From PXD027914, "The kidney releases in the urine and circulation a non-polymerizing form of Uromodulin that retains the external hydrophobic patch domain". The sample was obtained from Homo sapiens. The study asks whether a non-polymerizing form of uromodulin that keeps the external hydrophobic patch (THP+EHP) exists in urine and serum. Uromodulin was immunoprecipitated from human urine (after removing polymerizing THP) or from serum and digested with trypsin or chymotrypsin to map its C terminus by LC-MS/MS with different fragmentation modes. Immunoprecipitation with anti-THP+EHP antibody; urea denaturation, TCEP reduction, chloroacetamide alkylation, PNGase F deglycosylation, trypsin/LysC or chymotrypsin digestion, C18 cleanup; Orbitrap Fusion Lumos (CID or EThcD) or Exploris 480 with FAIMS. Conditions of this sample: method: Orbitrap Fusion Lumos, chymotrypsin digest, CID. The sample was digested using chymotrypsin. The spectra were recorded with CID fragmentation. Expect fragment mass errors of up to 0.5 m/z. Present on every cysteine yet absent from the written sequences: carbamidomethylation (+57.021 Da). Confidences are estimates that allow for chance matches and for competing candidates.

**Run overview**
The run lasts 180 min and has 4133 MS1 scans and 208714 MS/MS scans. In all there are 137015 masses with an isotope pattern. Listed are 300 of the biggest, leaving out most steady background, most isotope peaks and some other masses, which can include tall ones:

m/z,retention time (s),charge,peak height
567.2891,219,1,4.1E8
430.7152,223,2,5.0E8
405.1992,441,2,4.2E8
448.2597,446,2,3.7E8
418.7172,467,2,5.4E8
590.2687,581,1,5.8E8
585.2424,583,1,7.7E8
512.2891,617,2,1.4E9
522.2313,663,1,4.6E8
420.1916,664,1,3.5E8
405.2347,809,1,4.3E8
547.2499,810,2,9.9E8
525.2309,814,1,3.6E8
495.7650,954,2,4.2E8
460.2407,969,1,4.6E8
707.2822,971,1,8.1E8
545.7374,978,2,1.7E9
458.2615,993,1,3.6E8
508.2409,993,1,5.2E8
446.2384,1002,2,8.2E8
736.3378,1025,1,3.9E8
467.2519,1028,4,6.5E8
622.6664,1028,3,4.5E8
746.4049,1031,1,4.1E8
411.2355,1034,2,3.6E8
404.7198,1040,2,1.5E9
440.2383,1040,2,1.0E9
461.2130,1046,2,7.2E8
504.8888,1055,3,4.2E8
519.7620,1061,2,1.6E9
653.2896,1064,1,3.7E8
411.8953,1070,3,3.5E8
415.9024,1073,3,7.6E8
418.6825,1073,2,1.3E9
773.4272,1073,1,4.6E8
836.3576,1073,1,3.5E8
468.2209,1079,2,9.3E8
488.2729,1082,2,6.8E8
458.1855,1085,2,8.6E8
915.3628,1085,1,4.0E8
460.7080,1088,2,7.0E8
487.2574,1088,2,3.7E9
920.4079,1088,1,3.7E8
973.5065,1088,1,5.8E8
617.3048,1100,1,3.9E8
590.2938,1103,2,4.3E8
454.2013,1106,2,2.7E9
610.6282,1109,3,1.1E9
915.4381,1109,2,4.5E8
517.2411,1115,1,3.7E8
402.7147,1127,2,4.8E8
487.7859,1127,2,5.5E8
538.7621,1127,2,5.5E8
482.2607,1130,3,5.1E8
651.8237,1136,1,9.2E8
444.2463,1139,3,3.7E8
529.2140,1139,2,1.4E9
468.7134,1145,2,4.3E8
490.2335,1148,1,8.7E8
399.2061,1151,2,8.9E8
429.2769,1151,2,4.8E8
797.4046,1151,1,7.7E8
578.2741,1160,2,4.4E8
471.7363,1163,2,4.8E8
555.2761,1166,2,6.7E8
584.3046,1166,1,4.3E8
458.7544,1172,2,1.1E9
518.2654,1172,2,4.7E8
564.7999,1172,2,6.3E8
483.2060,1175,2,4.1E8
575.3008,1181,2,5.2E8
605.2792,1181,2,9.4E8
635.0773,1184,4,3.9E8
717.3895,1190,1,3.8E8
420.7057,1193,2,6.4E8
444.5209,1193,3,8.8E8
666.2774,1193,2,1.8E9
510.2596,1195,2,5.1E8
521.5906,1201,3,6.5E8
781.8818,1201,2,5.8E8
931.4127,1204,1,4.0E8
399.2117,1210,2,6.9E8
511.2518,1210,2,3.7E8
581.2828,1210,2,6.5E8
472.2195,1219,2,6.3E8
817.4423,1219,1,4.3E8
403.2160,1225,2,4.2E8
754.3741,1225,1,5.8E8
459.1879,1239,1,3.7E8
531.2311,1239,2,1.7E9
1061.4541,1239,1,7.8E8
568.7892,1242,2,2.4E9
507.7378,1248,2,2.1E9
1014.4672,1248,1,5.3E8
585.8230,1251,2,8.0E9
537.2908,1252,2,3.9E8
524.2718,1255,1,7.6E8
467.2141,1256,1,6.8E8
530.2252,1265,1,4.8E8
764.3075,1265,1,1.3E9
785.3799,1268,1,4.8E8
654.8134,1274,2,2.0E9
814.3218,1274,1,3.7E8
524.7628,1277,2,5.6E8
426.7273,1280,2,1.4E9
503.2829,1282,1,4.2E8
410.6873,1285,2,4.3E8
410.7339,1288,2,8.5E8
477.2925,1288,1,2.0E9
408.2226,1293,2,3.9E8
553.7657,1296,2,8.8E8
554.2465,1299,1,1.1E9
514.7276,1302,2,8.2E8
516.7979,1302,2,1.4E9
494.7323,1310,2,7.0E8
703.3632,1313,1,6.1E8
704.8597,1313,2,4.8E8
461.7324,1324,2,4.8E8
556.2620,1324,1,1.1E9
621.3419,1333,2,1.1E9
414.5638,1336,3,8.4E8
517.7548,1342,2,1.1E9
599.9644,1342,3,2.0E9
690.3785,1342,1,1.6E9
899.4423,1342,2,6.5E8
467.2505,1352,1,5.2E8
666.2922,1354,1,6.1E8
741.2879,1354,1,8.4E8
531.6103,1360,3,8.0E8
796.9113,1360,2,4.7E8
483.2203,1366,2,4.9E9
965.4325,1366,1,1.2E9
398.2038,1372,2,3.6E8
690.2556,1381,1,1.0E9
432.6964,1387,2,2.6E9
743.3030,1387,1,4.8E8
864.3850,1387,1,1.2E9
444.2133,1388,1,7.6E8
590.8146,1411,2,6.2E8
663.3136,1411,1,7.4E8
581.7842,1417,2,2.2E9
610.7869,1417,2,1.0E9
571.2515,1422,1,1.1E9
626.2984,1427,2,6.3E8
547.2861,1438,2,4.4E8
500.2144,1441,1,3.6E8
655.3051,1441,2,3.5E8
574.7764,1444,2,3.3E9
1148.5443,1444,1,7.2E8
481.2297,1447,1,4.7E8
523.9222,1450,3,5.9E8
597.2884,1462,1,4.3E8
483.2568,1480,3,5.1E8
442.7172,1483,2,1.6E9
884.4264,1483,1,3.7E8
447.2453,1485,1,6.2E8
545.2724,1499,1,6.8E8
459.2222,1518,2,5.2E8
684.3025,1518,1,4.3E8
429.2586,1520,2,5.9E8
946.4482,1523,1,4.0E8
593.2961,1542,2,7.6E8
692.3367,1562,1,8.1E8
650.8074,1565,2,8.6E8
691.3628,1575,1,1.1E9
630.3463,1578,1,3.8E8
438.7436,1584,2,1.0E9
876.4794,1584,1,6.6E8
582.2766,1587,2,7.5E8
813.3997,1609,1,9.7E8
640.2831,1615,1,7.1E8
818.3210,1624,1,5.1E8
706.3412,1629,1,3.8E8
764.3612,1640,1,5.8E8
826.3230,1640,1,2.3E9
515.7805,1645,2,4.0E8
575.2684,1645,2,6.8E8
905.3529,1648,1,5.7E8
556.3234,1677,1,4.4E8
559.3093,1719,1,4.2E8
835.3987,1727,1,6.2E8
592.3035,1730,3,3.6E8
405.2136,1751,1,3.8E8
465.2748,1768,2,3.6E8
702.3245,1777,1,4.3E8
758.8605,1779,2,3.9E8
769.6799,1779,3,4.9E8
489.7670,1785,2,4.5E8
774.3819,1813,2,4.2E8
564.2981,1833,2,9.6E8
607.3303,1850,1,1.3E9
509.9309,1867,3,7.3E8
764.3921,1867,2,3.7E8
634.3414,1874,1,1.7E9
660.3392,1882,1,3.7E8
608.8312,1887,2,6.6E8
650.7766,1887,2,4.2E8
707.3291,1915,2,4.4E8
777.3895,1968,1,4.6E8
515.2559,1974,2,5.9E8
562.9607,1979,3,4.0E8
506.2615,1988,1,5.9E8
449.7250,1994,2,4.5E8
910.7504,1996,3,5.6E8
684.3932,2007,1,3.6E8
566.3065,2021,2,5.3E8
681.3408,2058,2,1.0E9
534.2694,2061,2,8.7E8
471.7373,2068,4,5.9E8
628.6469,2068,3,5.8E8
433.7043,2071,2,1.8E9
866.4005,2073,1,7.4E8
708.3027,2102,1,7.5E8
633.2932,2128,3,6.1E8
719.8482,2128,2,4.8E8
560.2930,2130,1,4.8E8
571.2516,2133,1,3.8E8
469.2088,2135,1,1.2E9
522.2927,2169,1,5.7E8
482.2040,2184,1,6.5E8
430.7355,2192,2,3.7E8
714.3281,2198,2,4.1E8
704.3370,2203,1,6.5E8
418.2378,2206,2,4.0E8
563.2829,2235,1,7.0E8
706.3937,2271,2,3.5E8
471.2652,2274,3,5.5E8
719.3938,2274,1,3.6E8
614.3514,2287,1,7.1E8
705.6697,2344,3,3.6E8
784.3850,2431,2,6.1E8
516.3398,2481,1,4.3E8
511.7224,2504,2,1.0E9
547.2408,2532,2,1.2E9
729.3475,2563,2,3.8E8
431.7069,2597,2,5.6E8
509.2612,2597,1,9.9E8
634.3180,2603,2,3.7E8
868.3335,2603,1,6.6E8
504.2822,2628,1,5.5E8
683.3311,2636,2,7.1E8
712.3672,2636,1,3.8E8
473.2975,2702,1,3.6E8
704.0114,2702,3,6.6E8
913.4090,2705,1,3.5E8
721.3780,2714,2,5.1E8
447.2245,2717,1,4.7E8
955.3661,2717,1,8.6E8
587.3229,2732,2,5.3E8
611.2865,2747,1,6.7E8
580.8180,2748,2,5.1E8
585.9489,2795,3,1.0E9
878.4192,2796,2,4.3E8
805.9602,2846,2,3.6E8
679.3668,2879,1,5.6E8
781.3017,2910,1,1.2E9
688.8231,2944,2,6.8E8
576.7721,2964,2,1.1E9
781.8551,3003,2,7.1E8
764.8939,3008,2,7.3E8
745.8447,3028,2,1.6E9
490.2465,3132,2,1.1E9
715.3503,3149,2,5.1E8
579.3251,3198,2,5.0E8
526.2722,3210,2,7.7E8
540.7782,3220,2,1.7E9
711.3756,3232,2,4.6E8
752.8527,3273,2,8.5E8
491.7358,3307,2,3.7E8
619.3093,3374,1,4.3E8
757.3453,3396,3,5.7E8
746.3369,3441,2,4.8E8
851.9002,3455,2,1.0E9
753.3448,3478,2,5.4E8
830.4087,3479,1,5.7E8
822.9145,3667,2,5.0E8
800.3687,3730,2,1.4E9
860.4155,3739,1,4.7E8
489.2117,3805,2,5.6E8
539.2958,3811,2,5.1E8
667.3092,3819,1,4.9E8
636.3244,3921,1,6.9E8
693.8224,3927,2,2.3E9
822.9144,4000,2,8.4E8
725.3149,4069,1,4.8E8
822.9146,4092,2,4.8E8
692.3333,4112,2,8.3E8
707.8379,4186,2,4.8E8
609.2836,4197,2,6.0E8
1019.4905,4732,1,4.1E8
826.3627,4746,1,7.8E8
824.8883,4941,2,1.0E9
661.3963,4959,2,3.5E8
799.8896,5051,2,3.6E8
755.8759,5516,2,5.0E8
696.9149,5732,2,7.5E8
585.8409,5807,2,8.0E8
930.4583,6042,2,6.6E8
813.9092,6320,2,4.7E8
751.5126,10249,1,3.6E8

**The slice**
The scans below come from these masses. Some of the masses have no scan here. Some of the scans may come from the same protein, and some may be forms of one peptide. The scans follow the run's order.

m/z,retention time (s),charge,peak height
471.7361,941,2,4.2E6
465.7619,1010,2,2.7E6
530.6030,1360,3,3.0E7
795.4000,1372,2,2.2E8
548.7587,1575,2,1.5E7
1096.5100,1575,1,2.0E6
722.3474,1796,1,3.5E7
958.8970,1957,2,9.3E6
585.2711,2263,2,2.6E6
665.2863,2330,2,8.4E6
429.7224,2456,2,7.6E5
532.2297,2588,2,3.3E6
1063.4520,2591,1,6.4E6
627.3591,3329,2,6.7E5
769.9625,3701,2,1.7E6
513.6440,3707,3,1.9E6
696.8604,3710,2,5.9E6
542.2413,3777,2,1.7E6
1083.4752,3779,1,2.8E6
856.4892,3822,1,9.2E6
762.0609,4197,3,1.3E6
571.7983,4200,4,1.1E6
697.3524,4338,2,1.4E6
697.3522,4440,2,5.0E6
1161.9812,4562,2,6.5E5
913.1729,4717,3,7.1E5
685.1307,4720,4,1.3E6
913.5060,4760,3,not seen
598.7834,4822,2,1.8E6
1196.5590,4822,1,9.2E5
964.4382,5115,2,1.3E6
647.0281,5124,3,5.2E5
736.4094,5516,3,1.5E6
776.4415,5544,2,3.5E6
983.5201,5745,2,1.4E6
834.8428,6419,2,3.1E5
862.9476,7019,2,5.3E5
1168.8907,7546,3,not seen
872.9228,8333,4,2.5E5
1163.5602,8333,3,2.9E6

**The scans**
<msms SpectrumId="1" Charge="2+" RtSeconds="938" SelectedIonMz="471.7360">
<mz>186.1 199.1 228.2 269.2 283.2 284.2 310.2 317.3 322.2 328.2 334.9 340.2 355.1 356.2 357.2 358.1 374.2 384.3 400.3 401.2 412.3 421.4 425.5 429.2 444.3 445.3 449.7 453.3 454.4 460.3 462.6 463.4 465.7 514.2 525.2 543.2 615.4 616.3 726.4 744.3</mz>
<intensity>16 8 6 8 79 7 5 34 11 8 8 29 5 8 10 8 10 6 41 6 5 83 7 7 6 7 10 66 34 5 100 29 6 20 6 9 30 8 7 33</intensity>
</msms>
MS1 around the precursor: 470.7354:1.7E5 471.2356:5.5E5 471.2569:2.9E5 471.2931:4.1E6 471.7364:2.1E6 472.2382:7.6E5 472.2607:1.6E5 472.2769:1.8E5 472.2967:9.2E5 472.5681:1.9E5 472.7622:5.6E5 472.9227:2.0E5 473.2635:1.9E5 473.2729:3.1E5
Top hit: TPETNPRAG
Reliability: very high, 99%
Protein: Plasminogen (PLG, P00747)
Peak annotations:
199.1,b2
310.2,b3-H2O
328.2,b3
400.3,y4
421.4,y8++
429.2,b4
462.6,precursor-H2O++
514.2,y5
525.2,b5-H2O
543.2,b5
615.4,y6
616.3,y6 iso1
726.4,y7-H2O
744.3,y7

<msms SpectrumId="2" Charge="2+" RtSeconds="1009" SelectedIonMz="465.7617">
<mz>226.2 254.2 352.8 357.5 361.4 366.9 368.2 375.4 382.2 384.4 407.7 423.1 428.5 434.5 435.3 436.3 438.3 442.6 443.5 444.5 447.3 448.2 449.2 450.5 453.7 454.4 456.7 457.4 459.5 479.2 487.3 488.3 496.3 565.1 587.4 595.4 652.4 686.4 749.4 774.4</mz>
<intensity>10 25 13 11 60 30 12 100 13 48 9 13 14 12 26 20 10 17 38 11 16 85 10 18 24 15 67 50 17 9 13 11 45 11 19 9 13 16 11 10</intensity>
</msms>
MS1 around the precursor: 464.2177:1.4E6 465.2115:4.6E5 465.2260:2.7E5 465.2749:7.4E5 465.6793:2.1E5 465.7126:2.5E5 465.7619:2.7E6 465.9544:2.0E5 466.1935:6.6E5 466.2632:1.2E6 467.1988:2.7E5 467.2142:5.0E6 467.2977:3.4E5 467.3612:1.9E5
Top hit: RPNKPGVY
Reliability: very high, 99%
Protein: Plasminogen (PLG, P00747) (or a close relative)
Peak annotations:
226.2,a2
254.2,b2
368.2,b3
375.4,b7++
435.3,y4
456.7,precursor-H2O++
479.2,b4-NH3
496.3,b4
749.4,b7
774.4,y7

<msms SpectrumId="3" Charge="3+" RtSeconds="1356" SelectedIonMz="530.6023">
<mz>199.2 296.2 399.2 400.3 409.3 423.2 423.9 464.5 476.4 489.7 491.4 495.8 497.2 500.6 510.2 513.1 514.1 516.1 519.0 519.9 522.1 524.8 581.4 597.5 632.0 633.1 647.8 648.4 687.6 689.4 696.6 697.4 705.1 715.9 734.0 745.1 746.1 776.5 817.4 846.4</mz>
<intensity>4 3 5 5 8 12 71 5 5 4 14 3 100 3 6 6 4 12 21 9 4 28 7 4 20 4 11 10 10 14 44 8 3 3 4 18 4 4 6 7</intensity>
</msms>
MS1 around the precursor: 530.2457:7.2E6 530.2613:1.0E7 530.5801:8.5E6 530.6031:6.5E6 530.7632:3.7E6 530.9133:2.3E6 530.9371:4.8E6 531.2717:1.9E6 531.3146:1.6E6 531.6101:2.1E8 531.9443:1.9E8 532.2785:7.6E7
Top hit: TPETNPRAGLEKNY
Reliability: very high, 99%
Protein: Plasminogen (PLG, P00747)
Peak annotations:
199.2,b2
296.2,y2
423.9,y3
497.2,y13+++
581.4,y10++
632.0,y11++
647.8,b12++
687.6,y12-H2O++
696.6,y12++
745.1,y13++

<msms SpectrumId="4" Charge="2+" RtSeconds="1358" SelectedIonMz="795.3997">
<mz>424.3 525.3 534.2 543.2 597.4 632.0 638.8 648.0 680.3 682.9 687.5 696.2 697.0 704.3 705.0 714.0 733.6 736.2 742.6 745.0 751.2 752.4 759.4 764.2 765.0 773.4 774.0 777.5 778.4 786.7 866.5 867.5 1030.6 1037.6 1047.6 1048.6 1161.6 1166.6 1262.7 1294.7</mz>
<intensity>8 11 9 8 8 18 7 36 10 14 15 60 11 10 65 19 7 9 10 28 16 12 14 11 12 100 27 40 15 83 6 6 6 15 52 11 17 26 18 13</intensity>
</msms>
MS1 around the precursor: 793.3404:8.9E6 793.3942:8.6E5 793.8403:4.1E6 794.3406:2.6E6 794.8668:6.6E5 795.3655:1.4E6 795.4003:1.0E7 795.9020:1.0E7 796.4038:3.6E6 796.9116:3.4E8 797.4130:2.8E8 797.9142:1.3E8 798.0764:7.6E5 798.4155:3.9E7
Same neutral mass as scan 3, at another charge and at about the same time. The peaks in common include scan 3's b12++, y3, y11++ and y13++.
Top hit: TPETNPRAGLEKNY
Reliability: very high, 99%
Protein: Plasminogen (PLG, P00747)
Peak annotations:
424.3,y3
525.3,b5-H2O
543.2,b5
632.0,y11++
638.8,b12-H2O++
648.0,b12++
687.5,y12-H2O++
696.2,y12++ or b13-H2O++
705.0,b13++
745.0,y13++
786.7,precursor-H2O++
867.5,b8
1030.6,y9-NH3
1037.6,b10
1047.6,y9
1048.6,y9 iso1
1161.6,y10
1166.6,b11
1262.7,y11
1294.7,b12

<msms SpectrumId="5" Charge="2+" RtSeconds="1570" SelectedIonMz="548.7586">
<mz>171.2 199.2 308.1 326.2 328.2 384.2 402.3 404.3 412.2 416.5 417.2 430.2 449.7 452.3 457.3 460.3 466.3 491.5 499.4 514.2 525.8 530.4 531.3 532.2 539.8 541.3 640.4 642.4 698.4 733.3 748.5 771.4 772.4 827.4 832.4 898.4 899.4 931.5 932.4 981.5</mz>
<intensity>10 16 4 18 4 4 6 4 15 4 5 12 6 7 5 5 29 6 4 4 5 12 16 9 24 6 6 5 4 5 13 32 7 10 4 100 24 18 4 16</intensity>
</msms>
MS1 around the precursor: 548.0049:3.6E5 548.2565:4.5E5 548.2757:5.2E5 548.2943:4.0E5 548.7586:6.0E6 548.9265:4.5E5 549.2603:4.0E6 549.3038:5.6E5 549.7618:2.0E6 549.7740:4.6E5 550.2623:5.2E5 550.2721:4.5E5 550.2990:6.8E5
Top hit: VVADRTECF
Reliability: very high, 99%
Protein: Plasminogen (PLG, P00747)
Peak annotations:
171.2,a2
199.2,b2
308.1,y2-H2O
326.2,y2
449.7,y7++
466.3,b8++
499.4,y8++
539.8,precursor-H2O++
541.3,b5
642.4,b6
771.4,b7
772.4,b7 iso1
827.4,y6
898.4,y7
899.4,y7 iso1
931.5,b8
932.4,b8 iso1

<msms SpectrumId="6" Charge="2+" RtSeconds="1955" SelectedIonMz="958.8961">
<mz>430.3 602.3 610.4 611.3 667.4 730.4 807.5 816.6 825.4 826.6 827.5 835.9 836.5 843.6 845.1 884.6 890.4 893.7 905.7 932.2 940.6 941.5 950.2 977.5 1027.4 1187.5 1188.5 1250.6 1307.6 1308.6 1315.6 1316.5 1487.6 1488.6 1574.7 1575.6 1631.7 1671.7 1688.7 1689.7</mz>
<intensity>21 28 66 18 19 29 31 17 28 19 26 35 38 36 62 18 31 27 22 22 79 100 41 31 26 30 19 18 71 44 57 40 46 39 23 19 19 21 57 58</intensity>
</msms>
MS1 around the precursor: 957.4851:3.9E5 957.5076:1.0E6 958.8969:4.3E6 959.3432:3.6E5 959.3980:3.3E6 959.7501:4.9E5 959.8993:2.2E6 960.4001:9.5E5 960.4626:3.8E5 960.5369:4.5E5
Top hit: CAGHLAGGTDSCQGDSGGPL
Reliability: very high, 99%
Protein: Plasminogen (PLG, P00747)
Peak annotations:
430.3,y5
602.3,y7
610.4,b6
611.3,b6 iso1
667.4,b7
730.4,y8
816.6,b17++
825.4,b9
826.6,b9 iso1
843.6,y18++
845.1,b18++
890.4,y9
893.7,b19++
950.2,precursor-H2O++
977.5,y10
1027.4,b11
1187.5,b12
1188.5,b12 iso1
1250.6,y13
1307.6,y14
1308.6,y14 iso1
1315.6,b13
1316.5,b13 iso1
1487.6,b15
1488.6,b15 iso1
1574.7,b16
1575.6,b16 iso1
1631.7,b17
1671.7,b18-NH3
1688.7,b18
1689.7,b18 iso1

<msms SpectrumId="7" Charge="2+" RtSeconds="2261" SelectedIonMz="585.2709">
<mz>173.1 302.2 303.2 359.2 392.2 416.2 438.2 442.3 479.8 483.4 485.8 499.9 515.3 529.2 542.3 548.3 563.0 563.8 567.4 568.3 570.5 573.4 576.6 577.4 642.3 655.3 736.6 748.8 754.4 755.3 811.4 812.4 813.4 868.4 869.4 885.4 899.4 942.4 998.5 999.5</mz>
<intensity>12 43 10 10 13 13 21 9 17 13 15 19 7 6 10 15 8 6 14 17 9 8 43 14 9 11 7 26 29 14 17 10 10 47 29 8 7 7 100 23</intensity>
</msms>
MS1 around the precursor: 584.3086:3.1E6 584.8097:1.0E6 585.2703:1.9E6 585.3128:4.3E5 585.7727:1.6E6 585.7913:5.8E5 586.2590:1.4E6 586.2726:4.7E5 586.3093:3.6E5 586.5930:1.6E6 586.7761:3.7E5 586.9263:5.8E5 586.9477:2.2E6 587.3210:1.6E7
Top hit: RNPDGDVGGPW
Reliability: very high, 99%
Protein: Plasminogen (PLG, P00747)
Peak annotations:
302.2,y2
359.2,y3
416.2,y4
483.4,b10++ or b4
515.3,y5
576.6,precursor-H2O++
655.3,b6
754.4,b7
755.3,b7 iso1
811.4,b8
812.4,b8 iso1
868.4,b9
869.4,b9 iso1
899.4,y9

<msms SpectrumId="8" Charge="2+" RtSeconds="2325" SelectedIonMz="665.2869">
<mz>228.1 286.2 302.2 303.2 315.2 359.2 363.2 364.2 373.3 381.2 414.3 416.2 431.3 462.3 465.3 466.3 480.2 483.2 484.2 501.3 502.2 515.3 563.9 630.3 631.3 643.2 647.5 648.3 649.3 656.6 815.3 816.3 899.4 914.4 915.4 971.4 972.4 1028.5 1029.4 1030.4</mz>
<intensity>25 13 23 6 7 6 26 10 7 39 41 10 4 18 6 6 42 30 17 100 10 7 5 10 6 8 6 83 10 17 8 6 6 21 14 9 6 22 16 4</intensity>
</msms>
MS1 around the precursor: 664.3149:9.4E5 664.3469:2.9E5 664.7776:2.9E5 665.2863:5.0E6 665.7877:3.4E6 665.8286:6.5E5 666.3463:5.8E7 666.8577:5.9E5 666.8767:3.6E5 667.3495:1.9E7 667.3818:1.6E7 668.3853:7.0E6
Compared with scan 7, this peptide measures about 160.03 Da heavier. The peaks in common include scan 7's y2, y3, y4, y5 and y9. Moved by the same mass: that scan's b6 to 815.3 (b7 here), b7 to 914.4 (b8 here), b8 to 971.4 (b9 here), b9 to 1028.5 (b10 here).
Top hit: CRNPDGDVGGPW
Reliability: very high, 99%
Protein: Plasminogen (PLG, P00747)
Peak annotations:
302.2,y2
359.2,y3
414.3,b3-NH3
416.2,y4
431.3,b3
515.3,y5
630.3,y6
643.2,b5
656.6,precursor-H2O++
815.3,b7
899.4,y9
914.4,b8
915.4,b8 iso1
971.4,b9
972.4,b9 iso1
1028.5,b10
1029.4,b10 iso1

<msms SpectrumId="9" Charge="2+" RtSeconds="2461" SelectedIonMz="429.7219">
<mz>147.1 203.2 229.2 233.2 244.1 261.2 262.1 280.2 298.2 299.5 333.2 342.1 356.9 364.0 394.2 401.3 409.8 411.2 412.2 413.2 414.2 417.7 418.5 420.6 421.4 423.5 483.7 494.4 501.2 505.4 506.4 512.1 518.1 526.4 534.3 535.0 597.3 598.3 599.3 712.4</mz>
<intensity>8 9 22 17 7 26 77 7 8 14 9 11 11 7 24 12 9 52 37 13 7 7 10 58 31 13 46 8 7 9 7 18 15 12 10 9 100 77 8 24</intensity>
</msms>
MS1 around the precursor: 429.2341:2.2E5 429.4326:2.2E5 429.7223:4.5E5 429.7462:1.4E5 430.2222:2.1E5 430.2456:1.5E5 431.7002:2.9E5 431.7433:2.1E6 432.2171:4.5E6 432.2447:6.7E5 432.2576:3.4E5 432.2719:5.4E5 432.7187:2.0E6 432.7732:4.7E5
Top hit: IFPPAADQ
Reliability: very high, 99%
Peak annotations:
147.1,y1
233.2,a2
261.2,b2
262.1,y2
333.2,y3
420.6,precursor-H2O++
501.2,y5
526.4,b5
597.3,b6
598.3,y6
599.3,y6 iso1
712.4,b7

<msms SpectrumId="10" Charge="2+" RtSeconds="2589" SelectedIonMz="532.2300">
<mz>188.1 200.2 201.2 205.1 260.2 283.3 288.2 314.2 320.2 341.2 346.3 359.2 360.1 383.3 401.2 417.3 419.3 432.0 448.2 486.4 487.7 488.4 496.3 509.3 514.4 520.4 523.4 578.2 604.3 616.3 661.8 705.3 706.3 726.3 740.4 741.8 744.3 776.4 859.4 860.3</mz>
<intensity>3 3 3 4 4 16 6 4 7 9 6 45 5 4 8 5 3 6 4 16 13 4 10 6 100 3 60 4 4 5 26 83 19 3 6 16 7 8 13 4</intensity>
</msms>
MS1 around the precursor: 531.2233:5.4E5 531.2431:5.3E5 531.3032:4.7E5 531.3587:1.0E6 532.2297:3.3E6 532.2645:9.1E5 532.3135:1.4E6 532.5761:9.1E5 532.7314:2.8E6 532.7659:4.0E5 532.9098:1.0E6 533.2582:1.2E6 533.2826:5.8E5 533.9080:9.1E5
Top hit: VTGTPCQDW
Reliability: very high, 99%
Protein: Plasminogen (PLG, P00747)
Peak annotations:
201.2,b2
205.1,y1
320.2,y2
341.2,b4-H2O
359.2,b4
360.1,b4 iso1
448.2,y3
523.4,precursor-H2O++
616.3,b6
705.3,y5
706.3,y5 iso1
726.3,b7-H2O
744.3,b7
859.4,b8
860.3,b8 iso1

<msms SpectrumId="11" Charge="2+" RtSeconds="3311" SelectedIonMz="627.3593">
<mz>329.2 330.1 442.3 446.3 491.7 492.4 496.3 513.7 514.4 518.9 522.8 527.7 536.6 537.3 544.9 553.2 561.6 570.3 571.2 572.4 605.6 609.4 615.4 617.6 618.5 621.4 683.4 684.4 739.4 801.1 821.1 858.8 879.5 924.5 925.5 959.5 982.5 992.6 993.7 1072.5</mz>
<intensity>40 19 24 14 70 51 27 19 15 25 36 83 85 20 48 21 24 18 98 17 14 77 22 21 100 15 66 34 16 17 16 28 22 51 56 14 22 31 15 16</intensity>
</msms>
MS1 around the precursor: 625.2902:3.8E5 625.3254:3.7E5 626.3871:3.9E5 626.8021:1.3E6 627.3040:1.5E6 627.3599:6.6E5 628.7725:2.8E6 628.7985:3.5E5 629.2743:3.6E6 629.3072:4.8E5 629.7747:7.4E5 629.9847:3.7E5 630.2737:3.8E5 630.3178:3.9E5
Top hit: LKEAQLPVIEN
Reliability: very high, 99%
Protein: Plasminogen (PLG, P00747)
Peak annotations:
442.3,b4
570.3,b5
571.2,y5
618.5,precursor-H2O++
683.4,b6
684.4,y6
879.5,b8
992.6,b9
993.7,b9 iso1

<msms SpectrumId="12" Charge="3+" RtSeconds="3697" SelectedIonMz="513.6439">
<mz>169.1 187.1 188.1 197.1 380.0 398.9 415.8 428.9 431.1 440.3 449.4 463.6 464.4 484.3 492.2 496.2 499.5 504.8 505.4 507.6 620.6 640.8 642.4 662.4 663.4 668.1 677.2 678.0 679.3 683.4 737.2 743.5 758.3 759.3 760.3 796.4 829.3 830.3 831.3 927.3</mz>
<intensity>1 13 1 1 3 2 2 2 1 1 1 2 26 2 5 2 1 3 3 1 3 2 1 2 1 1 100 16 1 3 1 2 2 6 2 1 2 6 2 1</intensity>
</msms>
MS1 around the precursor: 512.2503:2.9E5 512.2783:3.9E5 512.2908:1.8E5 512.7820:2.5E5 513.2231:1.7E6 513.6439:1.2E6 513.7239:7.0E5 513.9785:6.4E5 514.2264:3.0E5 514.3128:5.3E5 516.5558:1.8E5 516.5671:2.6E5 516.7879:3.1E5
Top hit: KLSSPAVITDKVIPA
Reliability: very high, 99%
Protein: Plasminogen (PLG, P00747)
Peak annotations:
187.1,y2
496.2,b5-NH3
504.8,y10-H2O++
620.6,b12++
677.2,b13++
683.4,b7
743.5,y7

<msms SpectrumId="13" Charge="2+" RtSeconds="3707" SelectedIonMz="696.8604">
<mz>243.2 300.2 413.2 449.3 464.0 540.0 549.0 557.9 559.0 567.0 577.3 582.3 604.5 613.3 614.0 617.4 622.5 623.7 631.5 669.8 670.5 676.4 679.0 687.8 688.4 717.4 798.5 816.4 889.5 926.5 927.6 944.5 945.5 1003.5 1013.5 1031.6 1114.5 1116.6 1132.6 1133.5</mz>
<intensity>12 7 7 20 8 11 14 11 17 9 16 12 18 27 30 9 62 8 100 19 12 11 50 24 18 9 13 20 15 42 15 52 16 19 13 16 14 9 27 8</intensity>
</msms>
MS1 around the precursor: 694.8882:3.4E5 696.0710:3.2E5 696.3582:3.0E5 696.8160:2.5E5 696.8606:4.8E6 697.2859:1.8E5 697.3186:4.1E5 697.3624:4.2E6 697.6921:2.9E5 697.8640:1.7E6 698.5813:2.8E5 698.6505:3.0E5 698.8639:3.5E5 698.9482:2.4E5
Top hit: EFLNGRVQSTEL
Reliability: very high, 99%
Protein: Plasminogen (PLG, P00747)
Peak annotations:
243.2,y2-H2O
449.3,y4
559.0,y10++
567.0,b10++
577.3,y5
622.5,b11-H2O++
631.5,b11++
676.4,y6
687.8,precursor-H2O++
717.4,b6
798.5,b7-H2O
816.4,b7
889.5,y8
926.5,b8-H2O
927.6,b8-H2O iso1
944.5,b8
945.5,b8 iso1
1003.5,y9
1013.5,b9-H2O
1031.6,b9
1114.5,b10-H2O
1116.6,y10
1132.6,b10
1133.5,b10 iso1

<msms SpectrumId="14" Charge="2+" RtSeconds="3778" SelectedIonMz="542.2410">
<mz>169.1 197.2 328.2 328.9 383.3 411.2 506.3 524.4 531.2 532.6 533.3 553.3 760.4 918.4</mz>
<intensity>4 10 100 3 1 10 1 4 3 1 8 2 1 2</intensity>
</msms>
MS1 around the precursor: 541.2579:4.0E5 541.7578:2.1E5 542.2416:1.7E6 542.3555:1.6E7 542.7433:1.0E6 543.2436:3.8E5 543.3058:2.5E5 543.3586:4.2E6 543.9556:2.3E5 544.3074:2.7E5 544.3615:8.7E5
Top hit: TGWGETQGTF
Reliability: high, 90%
Protein: Plasminogen (PLG, P00747) (or a close relative)
Peak annotations:
328.2,b3-NH3
531.2,b5
533.3,precursor-H2O++
553.3,y5
760.4,b7
918.4,b9

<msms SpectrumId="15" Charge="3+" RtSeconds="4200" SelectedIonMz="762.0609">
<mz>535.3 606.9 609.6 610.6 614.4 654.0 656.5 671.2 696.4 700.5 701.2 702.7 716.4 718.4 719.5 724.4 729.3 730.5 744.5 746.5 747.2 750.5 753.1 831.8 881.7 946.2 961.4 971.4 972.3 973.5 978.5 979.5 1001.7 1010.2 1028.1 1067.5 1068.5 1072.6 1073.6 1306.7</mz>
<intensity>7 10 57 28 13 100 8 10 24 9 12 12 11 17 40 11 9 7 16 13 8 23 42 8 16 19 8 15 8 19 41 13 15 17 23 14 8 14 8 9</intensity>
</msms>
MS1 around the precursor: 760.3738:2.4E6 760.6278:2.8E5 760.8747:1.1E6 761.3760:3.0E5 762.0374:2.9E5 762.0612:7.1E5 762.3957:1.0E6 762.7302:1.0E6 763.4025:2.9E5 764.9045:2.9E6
Top hit: GAHQEVNLEPHVQEIEVSRL
Reliability: high, 90%
Protein: Plasminogen (PLG, P00747)
Peak annotations:
606.9,b11++
654.0,y11++
656.5,b12++
716.4,y6
719.5,y18+++
831.8,y14++
881.7,y15++
946.2,y16++
961.4,b9-NH3
973.5,y8
978.5,b9
979.5,b9 iso1
1010.2,y17++
1072.6,y9
1073.6,y9 iso1
1306.7,y11

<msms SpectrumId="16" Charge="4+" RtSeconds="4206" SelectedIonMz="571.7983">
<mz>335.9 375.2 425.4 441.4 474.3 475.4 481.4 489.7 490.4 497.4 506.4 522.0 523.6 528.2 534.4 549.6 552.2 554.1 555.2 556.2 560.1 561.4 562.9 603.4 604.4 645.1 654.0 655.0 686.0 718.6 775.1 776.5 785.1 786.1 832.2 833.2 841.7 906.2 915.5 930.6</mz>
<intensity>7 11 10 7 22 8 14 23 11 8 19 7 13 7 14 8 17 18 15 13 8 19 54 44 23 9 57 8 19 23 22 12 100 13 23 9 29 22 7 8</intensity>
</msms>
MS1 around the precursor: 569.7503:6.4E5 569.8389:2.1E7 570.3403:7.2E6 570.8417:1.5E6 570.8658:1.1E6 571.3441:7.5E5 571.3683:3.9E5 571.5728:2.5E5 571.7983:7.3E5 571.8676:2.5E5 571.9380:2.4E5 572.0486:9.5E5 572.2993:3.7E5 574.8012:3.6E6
Top hit: GAHQEVNLEPHVQEIEVSRL
Reliability: high, 90%
Protein: Plasminogen (PLG, P00747)
Peak annotations:
375.2,y3
425.4,b8++
474.3,y4
475.4,y4 iso1
489.7,b9++
561.4,b15+++
603.4,y5
604.4,y5 iso1
654.0,y11++
718.6,y12++ or b19+++
775.1,y13++
785.1,b14++
832.2,y14++
841.7,b15++
906.2,b16++

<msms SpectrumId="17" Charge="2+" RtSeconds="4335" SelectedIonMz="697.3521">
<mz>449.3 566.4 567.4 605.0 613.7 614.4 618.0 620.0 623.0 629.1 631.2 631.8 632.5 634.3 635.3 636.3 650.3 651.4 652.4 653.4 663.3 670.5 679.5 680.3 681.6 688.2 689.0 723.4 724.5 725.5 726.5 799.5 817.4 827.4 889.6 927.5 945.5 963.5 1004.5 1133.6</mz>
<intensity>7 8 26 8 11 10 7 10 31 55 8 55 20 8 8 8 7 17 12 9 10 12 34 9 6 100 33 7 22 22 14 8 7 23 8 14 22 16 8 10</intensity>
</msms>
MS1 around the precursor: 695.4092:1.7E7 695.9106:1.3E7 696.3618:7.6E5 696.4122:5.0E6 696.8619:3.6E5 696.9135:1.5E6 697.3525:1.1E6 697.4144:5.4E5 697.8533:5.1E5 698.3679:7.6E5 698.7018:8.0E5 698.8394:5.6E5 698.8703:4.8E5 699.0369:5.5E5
Against scan 13, this peptide measures about 0.98 Da heavier. Shared peaks include that scan's b10++, b11++, y4 and y8.
Top hit: EFLN[Deamidated]GRVQSTEL
Reliability: very high, 98%
Protein: Plasminogen (PLG, P00747)
Peak annotations:
449.3,y4
567.4,b10++
631.8,b11++
688.2,precursor-H2O++
799.5,b7-H2O
817.4,b7
889.6,y8
927.5,b8-H2O
945.5,b8
1133.6,b10

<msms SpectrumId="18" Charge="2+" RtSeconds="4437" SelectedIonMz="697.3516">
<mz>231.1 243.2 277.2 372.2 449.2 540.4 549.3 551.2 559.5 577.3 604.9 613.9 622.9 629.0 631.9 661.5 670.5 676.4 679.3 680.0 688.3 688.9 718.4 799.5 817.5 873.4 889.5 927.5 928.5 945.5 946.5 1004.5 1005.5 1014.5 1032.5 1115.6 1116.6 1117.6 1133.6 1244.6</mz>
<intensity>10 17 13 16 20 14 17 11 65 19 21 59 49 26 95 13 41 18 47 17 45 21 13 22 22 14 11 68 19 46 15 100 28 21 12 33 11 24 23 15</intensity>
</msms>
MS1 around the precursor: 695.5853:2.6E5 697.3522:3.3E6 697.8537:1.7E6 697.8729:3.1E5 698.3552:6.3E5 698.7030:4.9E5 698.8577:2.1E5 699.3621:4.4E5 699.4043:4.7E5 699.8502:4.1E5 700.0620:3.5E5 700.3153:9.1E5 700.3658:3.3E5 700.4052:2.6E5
Same precursor as scan 17, but 2 min later. The peaks in common include scan 17's b7, b8, b10, b11++, y4 and y8.
Top hit: EFLN[Deamidated]GRVQSTEL
Reliability: very high, 99%
Protein: Plasminogen (PLG, P00747)
Peak annotations:
243.2,y2-H2O
277.2,b2
372.2,b3-H2O
449.2,y4
559.5,y10++
577.3,y5
631.9,b11++
676.4,y6
688.3,precursor-H2O++
718.4,b6
799.5,b7-H2O
817.5,b7
889.5,y8
927.5,b8-H2O
945.5,b8
946.5,b8 iso1
1004.5,y9
1005.5,y9 iso1
1014.5,b9-H2O
1032.5,b9
1115.6,b10-H2O
1116.6,b10-H2O iso1
1117.6,y10
1133.6,b10
1244.6,b11-H2O

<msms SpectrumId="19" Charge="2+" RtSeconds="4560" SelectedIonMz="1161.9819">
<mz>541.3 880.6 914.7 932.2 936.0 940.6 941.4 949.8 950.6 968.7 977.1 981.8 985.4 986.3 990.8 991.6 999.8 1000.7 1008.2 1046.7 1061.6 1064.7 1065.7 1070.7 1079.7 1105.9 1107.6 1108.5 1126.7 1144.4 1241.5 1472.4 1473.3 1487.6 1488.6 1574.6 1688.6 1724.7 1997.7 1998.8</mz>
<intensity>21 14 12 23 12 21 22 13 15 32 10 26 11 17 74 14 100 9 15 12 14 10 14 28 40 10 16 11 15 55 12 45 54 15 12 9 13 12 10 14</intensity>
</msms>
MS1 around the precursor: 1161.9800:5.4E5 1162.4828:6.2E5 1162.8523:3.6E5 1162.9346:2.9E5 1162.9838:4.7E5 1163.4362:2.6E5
Relative to scan 6, the neutral mass is about 406.17 Da heavier. Shared peaks include that scan's b15, b16 and b18. Shifted by that mass, divided by the ion's charge: scan 6's y18++ to 1046.7 (y21++ here).
Top hit: CAGHLAGGTDSCQGDSGGPLVCF
Reliability: high, 90%
Protein: Plasminogen (PLG, P00747)
Peak annotations:
940.6,b10
999.8,b21++
1046.7,y21++
1079.7,b22++
1487.6,b15
1488.6,b15 iso1
1574.6,b16
1688.6,b18
1997.7,b21
1998.8,b21 iso1

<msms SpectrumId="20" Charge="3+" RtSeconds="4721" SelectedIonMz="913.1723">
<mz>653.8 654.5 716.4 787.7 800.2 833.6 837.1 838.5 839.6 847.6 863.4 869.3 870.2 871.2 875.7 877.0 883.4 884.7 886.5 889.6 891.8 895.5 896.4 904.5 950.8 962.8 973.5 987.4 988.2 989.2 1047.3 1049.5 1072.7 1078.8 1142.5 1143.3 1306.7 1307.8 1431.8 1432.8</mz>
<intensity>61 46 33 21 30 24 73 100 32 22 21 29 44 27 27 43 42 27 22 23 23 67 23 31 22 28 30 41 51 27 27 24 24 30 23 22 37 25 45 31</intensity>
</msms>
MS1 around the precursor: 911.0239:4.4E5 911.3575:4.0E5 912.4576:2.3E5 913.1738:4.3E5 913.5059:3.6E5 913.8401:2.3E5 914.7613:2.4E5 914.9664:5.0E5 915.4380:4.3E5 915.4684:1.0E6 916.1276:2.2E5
Relative to scan 15, this peptide measures about 453.33 Da heavier. Shared peaks include scan 15's y6, y8, y9, y11 and y11++. Shifted by that mass, divided by the ion's charge: scan 15's b9 to 1431.8 (b13 here), b11++ to 833.6 (b15++ here), b12++ to 883.4 (b16++ here).
Top hit: KVILGAHQEVNLEPHVQEIEVSRL
Reliability: high, 90%
Protein: Plasminogen (PLG, P00747)
Peak annotations:
653.8,y11++
716.4,y6
833.6,b15++
847.6,b8
883.4,b16++
973.5,y8
1072.7,y9
1078.8,y18++
1142.5,y20++
1306.7,y11
1307.8,y11 iso1
1431.8,b13
1432.8,b13 iso1

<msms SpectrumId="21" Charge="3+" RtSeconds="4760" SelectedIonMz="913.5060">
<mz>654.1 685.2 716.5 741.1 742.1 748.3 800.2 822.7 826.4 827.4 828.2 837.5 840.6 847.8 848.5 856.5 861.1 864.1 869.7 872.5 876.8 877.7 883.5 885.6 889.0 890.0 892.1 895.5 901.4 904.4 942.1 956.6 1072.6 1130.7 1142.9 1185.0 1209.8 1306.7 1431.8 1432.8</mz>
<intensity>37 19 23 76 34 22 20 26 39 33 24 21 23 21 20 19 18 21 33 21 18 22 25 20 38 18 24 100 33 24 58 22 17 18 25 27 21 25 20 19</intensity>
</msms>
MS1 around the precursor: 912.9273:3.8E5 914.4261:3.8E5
Top hit: KVILGAHQEVNLEPHVQEIEVSRL via the M+1 peak
Reliability: high, 90%
Protein: Plasminogen (PLG, P00747)
Peak annotations:
654.1,y11++
716.5,y6 or b13++
869.7,b23+++
872.5,y15-H2O++
883.5,b16++
956.6,y8-NH3
1072.6,y9
1142.9,y20++
1209.8,y10
1306.7,y11
1431.8,b13
1432.8,b13 iso1

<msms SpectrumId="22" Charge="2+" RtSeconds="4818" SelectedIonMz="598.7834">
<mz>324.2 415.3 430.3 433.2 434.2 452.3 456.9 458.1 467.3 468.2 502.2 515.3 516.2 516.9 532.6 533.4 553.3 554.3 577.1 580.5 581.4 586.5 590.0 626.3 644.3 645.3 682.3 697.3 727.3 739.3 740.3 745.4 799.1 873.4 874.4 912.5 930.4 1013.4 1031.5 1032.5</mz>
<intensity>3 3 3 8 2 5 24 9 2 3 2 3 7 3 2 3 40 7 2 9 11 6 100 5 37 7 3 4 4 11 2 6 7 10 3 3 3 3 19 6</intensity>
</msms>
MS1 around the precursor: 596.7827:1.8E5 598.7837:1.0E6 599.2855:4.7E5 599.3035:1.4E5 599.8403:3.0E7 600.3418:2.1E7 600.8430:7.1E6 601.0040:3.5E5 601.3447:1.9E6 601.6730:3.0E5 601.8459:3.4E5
Relative to scan 14, this peptide measures about 113.08 Da heavier. Shared peaks include scan 14's y5. Moved by the same mass: that scan's b5 to 644.3 (b6 here), b7 to 873.4 (b8 here), b9 to 1031.5 (b10 here).
Top hit: ITGWGETQGTF
Reliability: very high, 99%
Protein: Plasminogen (PLG, P00747) (or a close relative)
Peak annotations:
324.2,y3
430.3,a4
452.3,y4
515.3,b5
553.3,y5
554.3,y5 iso1
590.0,precursor-H2O++
626.3,b6-H2O
644.3,b6
645.3,b6 iso1
682.3,y6
727.3,b7-H2O
739.3,y7
740.3,y7 iso1
745.4,b7
873.4,b8
874.4,b8 iso1
912.5,b9-H2O
930.4,b9
1013.4,b10-H2O
1031.5,b10
1032.5,b10 iso1

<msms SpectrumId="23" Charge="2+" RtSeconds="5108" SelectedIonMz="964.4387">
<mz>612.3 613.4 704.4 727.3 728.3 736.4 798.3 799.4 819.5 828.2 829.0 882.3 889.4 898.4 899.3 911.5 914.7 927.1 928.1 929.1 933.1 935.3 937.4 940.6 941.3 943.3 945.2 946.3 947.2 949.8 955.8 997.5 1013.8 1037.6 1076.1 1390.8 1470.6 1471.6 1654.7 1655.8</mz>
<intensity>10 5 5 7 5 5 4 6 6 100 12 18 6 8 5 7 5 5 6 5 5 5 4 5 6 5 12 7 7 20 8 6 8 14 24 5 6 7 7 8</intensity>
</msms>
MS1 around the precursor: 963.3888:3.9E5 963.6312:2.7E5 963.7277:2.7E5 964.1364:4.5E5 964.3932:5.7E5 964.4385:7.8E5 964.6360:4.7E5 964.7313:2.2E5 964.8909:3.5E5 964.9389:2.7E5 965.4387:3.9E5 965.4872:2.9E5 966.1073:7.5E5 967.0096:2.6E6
Top hit: CLPSPNYVVADRTECF
Reliability: high, 90%
Protein: Plasminogen (PLG, P00747)
Peak annotations:
828.2,y14++
882.3,b15++
898.4,y7
899.3,y7 iso1
997.5,y8
1470.6,y12
1654.7,y14

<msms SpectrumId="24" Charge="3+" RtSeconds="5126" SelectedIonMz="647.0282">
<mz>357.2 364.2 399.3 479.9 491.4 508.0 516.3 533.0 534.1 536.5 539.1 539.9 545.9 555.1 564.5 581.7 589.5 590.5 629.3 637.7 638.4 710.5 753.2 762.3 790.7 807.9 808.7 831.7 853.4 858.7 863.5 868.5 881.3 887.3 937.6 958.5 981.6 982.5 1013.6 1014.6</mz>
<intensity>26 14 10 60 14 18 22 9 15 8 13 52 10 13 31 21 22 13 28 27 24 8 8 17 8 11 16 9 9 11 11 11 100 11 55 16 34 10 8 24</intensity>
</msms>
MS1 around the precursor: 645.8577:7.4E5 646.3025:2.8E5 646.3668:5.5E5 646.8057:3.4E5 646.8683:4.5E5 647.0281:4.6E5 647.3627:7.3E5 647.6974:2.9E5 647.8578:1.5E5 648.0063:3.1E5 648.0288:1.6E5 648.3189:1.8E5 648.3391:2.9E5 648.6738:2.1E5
Top hit: GAGLLKEAQLPVIENKVC
Reliability: high, 90%
Protein: Plasminogen (PLG, P00747)
Peak annotations:
479.9,y8++
491.4,b10++
536.5,y9++
539.9,b11++
589.5,b12++
710.5,b14++
762.3,y6
831.7,b16++
868.5,b9
881.3,b17++
958.5,y8
981.6,b10
982.5,b10 iso1

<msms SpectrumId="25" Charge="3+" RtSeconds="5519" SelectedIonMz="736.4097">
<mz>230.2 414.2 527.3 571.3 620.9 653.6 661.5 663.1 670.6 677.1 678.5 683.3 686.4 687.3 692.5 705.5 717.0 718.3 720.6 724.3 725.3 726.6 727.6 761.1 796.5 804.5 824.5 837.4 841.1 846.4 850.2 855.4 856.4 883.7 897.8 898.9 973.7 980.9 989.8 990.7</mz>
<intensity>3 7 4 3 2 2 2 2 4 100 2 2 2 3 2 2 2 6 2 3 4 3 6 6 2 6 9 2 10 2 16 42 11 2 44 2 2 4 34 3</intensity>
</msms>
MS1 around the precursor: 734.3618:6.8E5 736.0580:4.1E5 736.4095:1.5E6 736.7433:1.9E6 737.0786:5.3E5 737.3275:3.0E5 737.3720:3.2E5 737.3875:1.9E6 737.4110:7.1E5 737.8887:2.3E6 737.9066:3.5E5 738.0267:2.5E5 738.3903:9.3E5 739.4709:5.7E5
Top hit: KLSSPAVITDKVIPACLPSPN
Reliability: very high, 99%
Protein: Plasminogen (PLG, P00747)
Peak annotations:
230.2,y2
414.2,y4
527.3,y5
677.1,b13++
687.3,y6
761.1,b15++
796.5,b8
837.4,y8-H2O
841.1,b16++
855.4,y8
856.4,y8 iso1
897.8,b17++
989.8,b19++

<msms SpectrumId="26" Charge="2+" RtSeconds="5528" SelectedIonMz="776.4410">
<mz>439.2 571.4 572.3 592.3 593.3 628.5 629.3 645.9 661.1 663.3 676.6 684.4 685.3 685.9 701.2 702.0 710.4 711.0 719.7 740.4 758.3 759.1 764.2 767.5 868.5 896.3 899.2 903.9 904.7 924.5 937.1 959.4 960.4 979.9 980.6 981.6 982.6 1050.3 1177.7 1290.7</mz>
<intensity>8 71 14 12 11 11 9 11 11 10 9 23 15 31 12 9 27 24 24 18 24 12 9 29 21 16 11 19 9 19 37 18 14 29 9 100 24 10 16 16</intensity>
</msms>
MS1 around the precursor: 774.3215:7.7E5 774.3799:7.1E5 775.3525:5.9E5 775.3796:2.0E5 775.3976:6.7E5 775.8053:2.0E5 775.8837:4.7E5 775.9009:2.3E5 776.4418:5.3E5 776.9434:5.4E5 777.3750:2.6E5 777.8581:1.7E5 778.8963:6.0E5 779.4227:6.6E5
Compared with scan 11, the neutral mass is about 298.16 Da heavier. Shared peaks include that scan's y5 and y6. Moved by the same mass: that scan's b4 to 740.4 (b8 here), b5 to 868.5 (b9 here), b6 to 981.6 (b10 here), b8 to 1177.7 (b12 here), b9 to 1290.7 (b13 here).
Top hit: GAGLLKEAQLPVIEN
Reliability: high, 90%
Protein: Plasminogen (PLG, P00747)
Peak annotations:
571.4,y5
572.3,y5 iso1
645.9,b13++
684.4,y6
710.4,b14++
740.4,b8
767.5,precursor-H2O++
868.5,b9
981.6,b10
982.6,b10 iso1
1177.7,b12
1290.7,b13

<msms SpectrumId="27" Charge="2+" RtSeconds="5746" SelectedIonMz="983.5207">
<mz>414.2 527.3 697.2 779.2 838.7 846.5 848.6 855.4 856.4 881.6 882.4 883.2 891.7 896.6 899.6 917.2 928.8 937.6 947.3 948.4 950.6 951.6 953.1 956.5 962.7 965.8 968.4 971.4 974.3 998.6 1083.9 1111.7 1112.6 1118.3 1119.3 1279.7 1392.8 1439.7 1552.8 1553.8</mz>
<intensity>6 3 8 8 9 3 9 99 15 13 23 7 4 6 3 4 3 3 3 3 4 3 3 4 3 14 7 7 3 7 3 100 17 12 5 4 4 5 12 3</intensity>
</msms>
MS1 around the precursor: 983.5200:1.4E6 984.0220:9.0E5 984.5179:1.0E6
Top hit: SSPAVITDKVIPACLPSPN
Reliability: high, 90%
Protein: Plasminogen (PLG, P00747)
Peak annotations:
855.4,y8
856.4,y8 iso1
882.4,b9-NH3
896.6,y17++
899.6,b9
950.6,y9-H2O
951.6,y9-H2O iso1
968.4,y9
998.6,b10
1111.7,b11
1112.6,b11 iso1
1279.7,b13
1439.7,b14
1552.8,b15
1553.8,b15 iso1

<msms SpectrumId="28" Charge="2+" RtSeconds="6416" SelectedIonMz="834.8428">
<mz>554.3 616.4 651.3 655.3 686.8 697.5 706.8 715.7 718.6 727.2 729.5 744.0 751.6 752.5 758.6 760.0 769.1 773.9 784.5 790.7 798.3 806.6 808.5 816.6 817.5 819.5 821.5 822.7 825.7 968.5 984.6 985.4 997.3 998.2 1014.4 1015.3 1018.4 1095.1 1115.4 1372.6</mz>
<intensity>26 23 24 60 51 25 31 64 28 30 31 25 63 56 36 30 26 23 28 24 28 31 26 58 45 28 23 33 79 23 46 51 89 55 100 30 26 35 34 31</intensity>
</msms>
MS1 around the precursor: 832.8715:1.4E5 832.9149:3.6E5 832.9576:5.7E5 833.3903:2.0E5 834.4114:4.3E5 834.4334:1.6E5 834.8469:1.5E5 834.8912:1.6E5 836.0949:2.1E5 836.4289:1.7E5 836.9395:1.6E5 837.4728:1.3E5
Top hit: LPDVETPSEEDCMF
Reliability: high, 90%
Protein: Plasminogen (PLG, P00747)
Peak annotations:
554.3,b5
655.3,b6
821.5,b8-H2O
825.7,precursor-H2O++
968.5,b9
1014.4,y8
1015.3,y8 iso1
1115.4,y9
1372.6,b12

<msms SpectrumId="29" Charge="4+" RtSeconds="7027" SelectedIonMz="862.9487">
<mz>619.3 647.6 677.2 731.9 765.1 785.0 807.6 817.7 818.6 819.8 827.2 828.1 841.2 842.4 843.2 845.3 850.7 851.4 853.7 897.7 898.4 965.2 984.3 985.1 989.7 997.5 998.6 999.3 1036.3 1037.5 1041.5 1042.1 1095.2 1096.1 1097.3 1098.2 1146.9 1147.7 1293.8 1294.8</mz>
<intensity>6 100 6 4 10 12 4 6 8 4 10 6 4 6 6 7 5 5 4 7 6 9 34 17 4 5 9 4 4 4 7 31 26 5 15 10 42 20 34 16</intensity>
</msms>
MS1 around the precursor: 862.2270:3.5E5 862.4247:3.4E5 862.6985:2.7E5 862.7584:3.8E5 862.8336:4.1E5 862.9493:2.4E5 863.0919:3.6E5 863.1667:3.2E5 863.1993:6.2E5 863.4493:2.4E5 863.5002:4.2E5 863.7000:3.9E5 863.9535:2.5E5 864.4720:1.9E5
Top hit: KLSSPAVITDKVIPACLPSPNYVVADRTECF via the M+1 peak
Reliability: high, 90%
Protein: Plasminogen (PLG, P00747)
Peak annotations:
677.2,b13++
785.0,b22+++
827.2,y6
841.2,b16++
898.4,y7
989.7,b19++
997.5,y8
998.6,b28+++
1095.2,b21++ or b30+++

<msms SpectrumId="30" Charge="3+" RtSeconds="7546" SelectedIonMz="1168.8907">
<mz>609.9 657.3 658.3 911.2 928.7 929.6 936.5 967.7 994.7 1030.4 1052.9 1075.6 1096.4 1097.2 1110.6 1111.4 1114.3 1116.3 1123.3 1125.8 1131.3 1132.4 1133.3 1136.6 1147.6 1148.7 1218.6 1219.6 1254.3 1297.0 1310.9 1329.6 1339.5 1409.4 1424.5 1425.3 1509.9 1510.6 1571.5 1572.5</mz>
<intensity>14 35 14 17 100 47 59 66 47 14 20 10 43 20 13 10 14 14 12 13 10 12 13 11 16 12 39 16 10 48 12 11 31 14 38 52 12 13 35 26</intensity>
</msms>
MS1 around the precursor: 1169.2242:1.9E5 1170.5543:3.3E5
Top hit: KKCSGTEASVVAPPPVVLLPDVETPSEEDCM[Oxidation]F
Reliability: high, 90%
Protein: Plasminogen (PLG, P00747)
Peak annotations:
609.9,b12++
911.2,b18++
967.7,b19++
1030.4,y8
1123.3,b22++
1131.3,y9
1147.6,b11
1148.7,b11 iso1
1218.6,b12
1219.6,b12 iso1
1509.9,b15
1571.5,y13
1572.5,y13 iso1

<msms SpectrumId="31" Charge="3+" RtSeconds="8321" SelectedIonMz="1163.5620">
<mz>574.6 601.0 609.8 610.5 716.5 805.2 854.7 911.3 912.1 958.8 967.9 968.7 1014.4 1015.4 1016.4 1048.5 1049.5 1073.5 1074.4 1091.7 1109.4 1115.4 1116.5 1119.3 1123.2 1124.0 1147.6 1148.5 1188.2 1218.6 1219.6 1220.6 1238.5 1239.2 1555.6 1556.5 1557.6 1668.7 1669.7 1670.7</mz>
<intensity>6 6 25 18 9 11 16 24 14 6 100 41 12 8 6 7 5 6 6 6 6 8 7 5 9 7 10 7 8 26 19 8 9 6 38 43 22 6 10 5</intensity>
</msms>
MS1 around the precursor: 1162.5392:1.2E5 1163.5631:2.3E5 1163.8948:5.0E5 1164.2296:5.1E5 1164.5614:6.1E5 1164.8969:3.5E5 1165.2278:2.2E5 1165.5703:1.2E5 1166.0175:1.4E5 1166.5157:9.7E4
Relative to scan 30, this peptide measures about 15.99 Da lighter. The peaks in common include that scan's b11, b12, b12++, b18++, b19++ and b22++. Shifted by that mass: scan 30's y8 to 1014.4, y9 to 1115.4, y13 to 1555.6.
Top hit: KKCSGTEASVVAPPPVVLLPDVETPSEEDCMF
Reliability: high, 90%
Protein: Plasminogen (PLG, P00747)
Peak annotations:
609.8,b12++
716.5,b21+++
805.2,b16++
854.7,b17++
911.3,b18++
967.9,b19++
1014.4,y8
1015.4,y8 iso1
1048.5,b10
1049.5,b10 iso1
1073.5,b21++
1115.4,y9
1116.5,y9 iso1
1123.2,b22++
1147.6,b11
1148.5,b11 iso1
1218.6,b12
1219.6,b12 iso1
1238.5,b24++
1555.6,y13
1556.5,y13 iso1
1668.7,y14

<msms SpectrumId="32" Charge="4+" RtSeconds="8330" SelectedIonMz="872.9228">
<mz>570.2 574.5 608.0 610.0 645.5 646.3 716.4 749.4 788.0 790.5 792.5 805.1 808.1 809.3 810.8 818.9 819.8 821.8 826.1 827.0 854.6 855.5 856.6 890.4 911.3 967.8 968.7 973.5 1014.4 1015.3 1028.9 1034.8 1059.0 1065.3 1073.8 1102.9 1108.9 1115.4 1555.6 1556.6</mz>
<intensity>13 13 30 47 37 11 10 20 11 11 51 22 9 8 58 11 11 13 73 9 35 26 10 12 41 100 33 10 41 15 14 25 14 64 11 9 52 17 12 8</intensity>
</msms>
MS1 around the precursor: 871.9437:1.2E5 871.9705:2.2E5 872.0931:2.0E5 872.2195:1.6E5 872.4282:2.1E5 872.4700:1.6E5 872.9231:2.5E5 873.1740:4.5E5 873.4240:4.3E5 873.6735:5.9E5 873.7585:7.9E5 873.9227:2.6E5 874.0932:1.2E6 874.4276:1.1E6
The same neutral mass as scan 31, in a different charge state and at about the same time. Recurring here: scan 31's b17++, b18++, b19++, b21++, b21+++, y8, y9 and y13.
Top hit: KKCSGTEASVVAPPPVVLLPDVETPSEEDCMF
Reliability: high, 90%
Protein: Plasminogen (PLG, P00747)
Peak annotations:
570.2,b17+++
574.5,b11++
608.0,b18+++
610.0,b12++
645.5,b19+++
716.4,b21+++
749.4,b22+++
792.5,b23+++
805.1,b16++
826.1,b24+++
854.6,b17++
911.3,b18++
967.8,b19++
973.5,b28+++
1014.4,y8
1015.3,y8 iso1
1073.8,b21++
1108.9,b31+++
1115.4,y9
1555.6,y13
1556.6,y13 iso1

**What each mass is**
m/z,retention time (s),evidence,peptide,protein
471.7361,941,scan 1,TPETNPRAG,PLG
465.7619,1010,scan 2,RPNKPGVY,PLG (or a close relative)
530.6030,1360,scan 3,TPETNPRAGLEKNY,PLG
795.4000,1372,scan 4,TPETNPRAGLEKNY,PLG
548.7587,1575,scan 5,VVADRTECF,PLG
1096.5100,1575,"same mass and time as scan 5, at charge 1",VVADRTECF,PLG
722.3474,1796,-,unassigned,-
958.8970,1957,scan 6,CAGHLAGGTDSCQGDSGGPL,PLG
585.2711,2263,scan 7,RNPDGDVGGPW,PLG
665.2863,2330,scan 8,CRNPDGDVGGPW,PLG
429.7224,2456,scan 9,IFPPAADQ,-
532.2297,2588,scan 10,VTGTPCQDW,PLG
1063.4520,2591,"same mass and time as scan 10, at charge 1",VTGTPCQDW,PLG
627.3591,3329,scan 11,LKEAQLPVIEN,PLG
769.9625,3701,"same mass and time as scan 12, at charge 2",KLSSPAVITDKVIPA,PLG
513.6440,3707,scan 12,KLSSPAVITDKVIPA,PLG
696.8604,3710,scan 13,EFLNGRVQSTEL,PLG
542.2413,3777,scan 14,TGWGETQGTF,PLG (or a close relative)
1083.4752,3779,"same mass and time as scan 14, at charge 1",TGWGETQGTF,PLG (or a close relative)
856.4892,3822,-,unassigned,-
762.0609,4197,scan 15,GAHQEVNLEPHVQEIEVSRL,PLG
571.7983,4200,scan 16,GAHQEVNLEPHVQEIEVSRL,PLG
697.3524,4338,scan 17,EFLN[Deamidated]GRVQSTEL,PLG
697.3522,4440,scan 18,EFLN[Deamidated]GRVQSTEL,PLG
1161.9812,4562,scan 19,CAGHLAGGTDSCQGDSGGPLVCF,PLG
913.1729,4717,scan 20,KVILGAHQEVNLEPHVQEIEVSRL,PLG
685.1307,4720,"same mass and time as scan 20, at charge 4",KVILGAHQEVNLEPHVQEIEVSRL,PLG
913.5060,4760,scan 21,KVILGAHQEVNLEPHVQEIEVSRL via the M+1 peak,PLG
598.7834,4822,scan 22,ITGWGETQGTF,PLG (or a close relative)
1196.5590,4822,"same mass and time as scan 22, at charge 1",ITGWGETQGTF,PLG (or a close relative)
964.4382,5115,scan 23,CLPSPNYVVADRTECF,PLG
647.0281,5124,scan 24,GAGLLKEAQLPVIENKVC,PLG
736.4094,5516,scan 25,KLSSPAVITDKVIPACLPSPN,PLG
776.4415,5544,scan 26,GAGLLKEAQLPVIEN,PLG
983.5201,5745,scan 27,SSPAVITDKVIPACLPSPN,PLG
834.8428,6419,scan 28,LPDVETPSEEDCMF,PLG
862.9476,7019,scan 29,KLSSPAVITDKVIPACLPSPNYVVADRTECF via the M+1 peak,PLG
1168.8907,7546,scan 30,KKCSGTEASVVAPPPVVLLPDVETPSEEDCM[Oxidation]F,PLG
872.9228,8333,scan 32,KKCSGTEASVVAPPPVVLLPDVETPSEEDCMF,PLG
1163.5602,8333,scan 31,KKCSGTEASVVAPPPVVLLPDVETPSEEDCMF,PLG

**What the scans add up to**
- Scans 1, 2, 3, 4, 5, 6, 7, 8, 10, 11, 12, 13, 14, 15, 16, 17, 18, 19, 20, 21, 22, 23, 24, 25, 26, 27, 28, 29, 30, 31 and 32: 24 peptides of Plasminogen (PLG, P00747). These scans cover residues 452-483, 497-505, 517-542, 634-657, 670-729, 733-767 and 786-793 of its 810 residues. 3 of the peptides could also come from a close relative.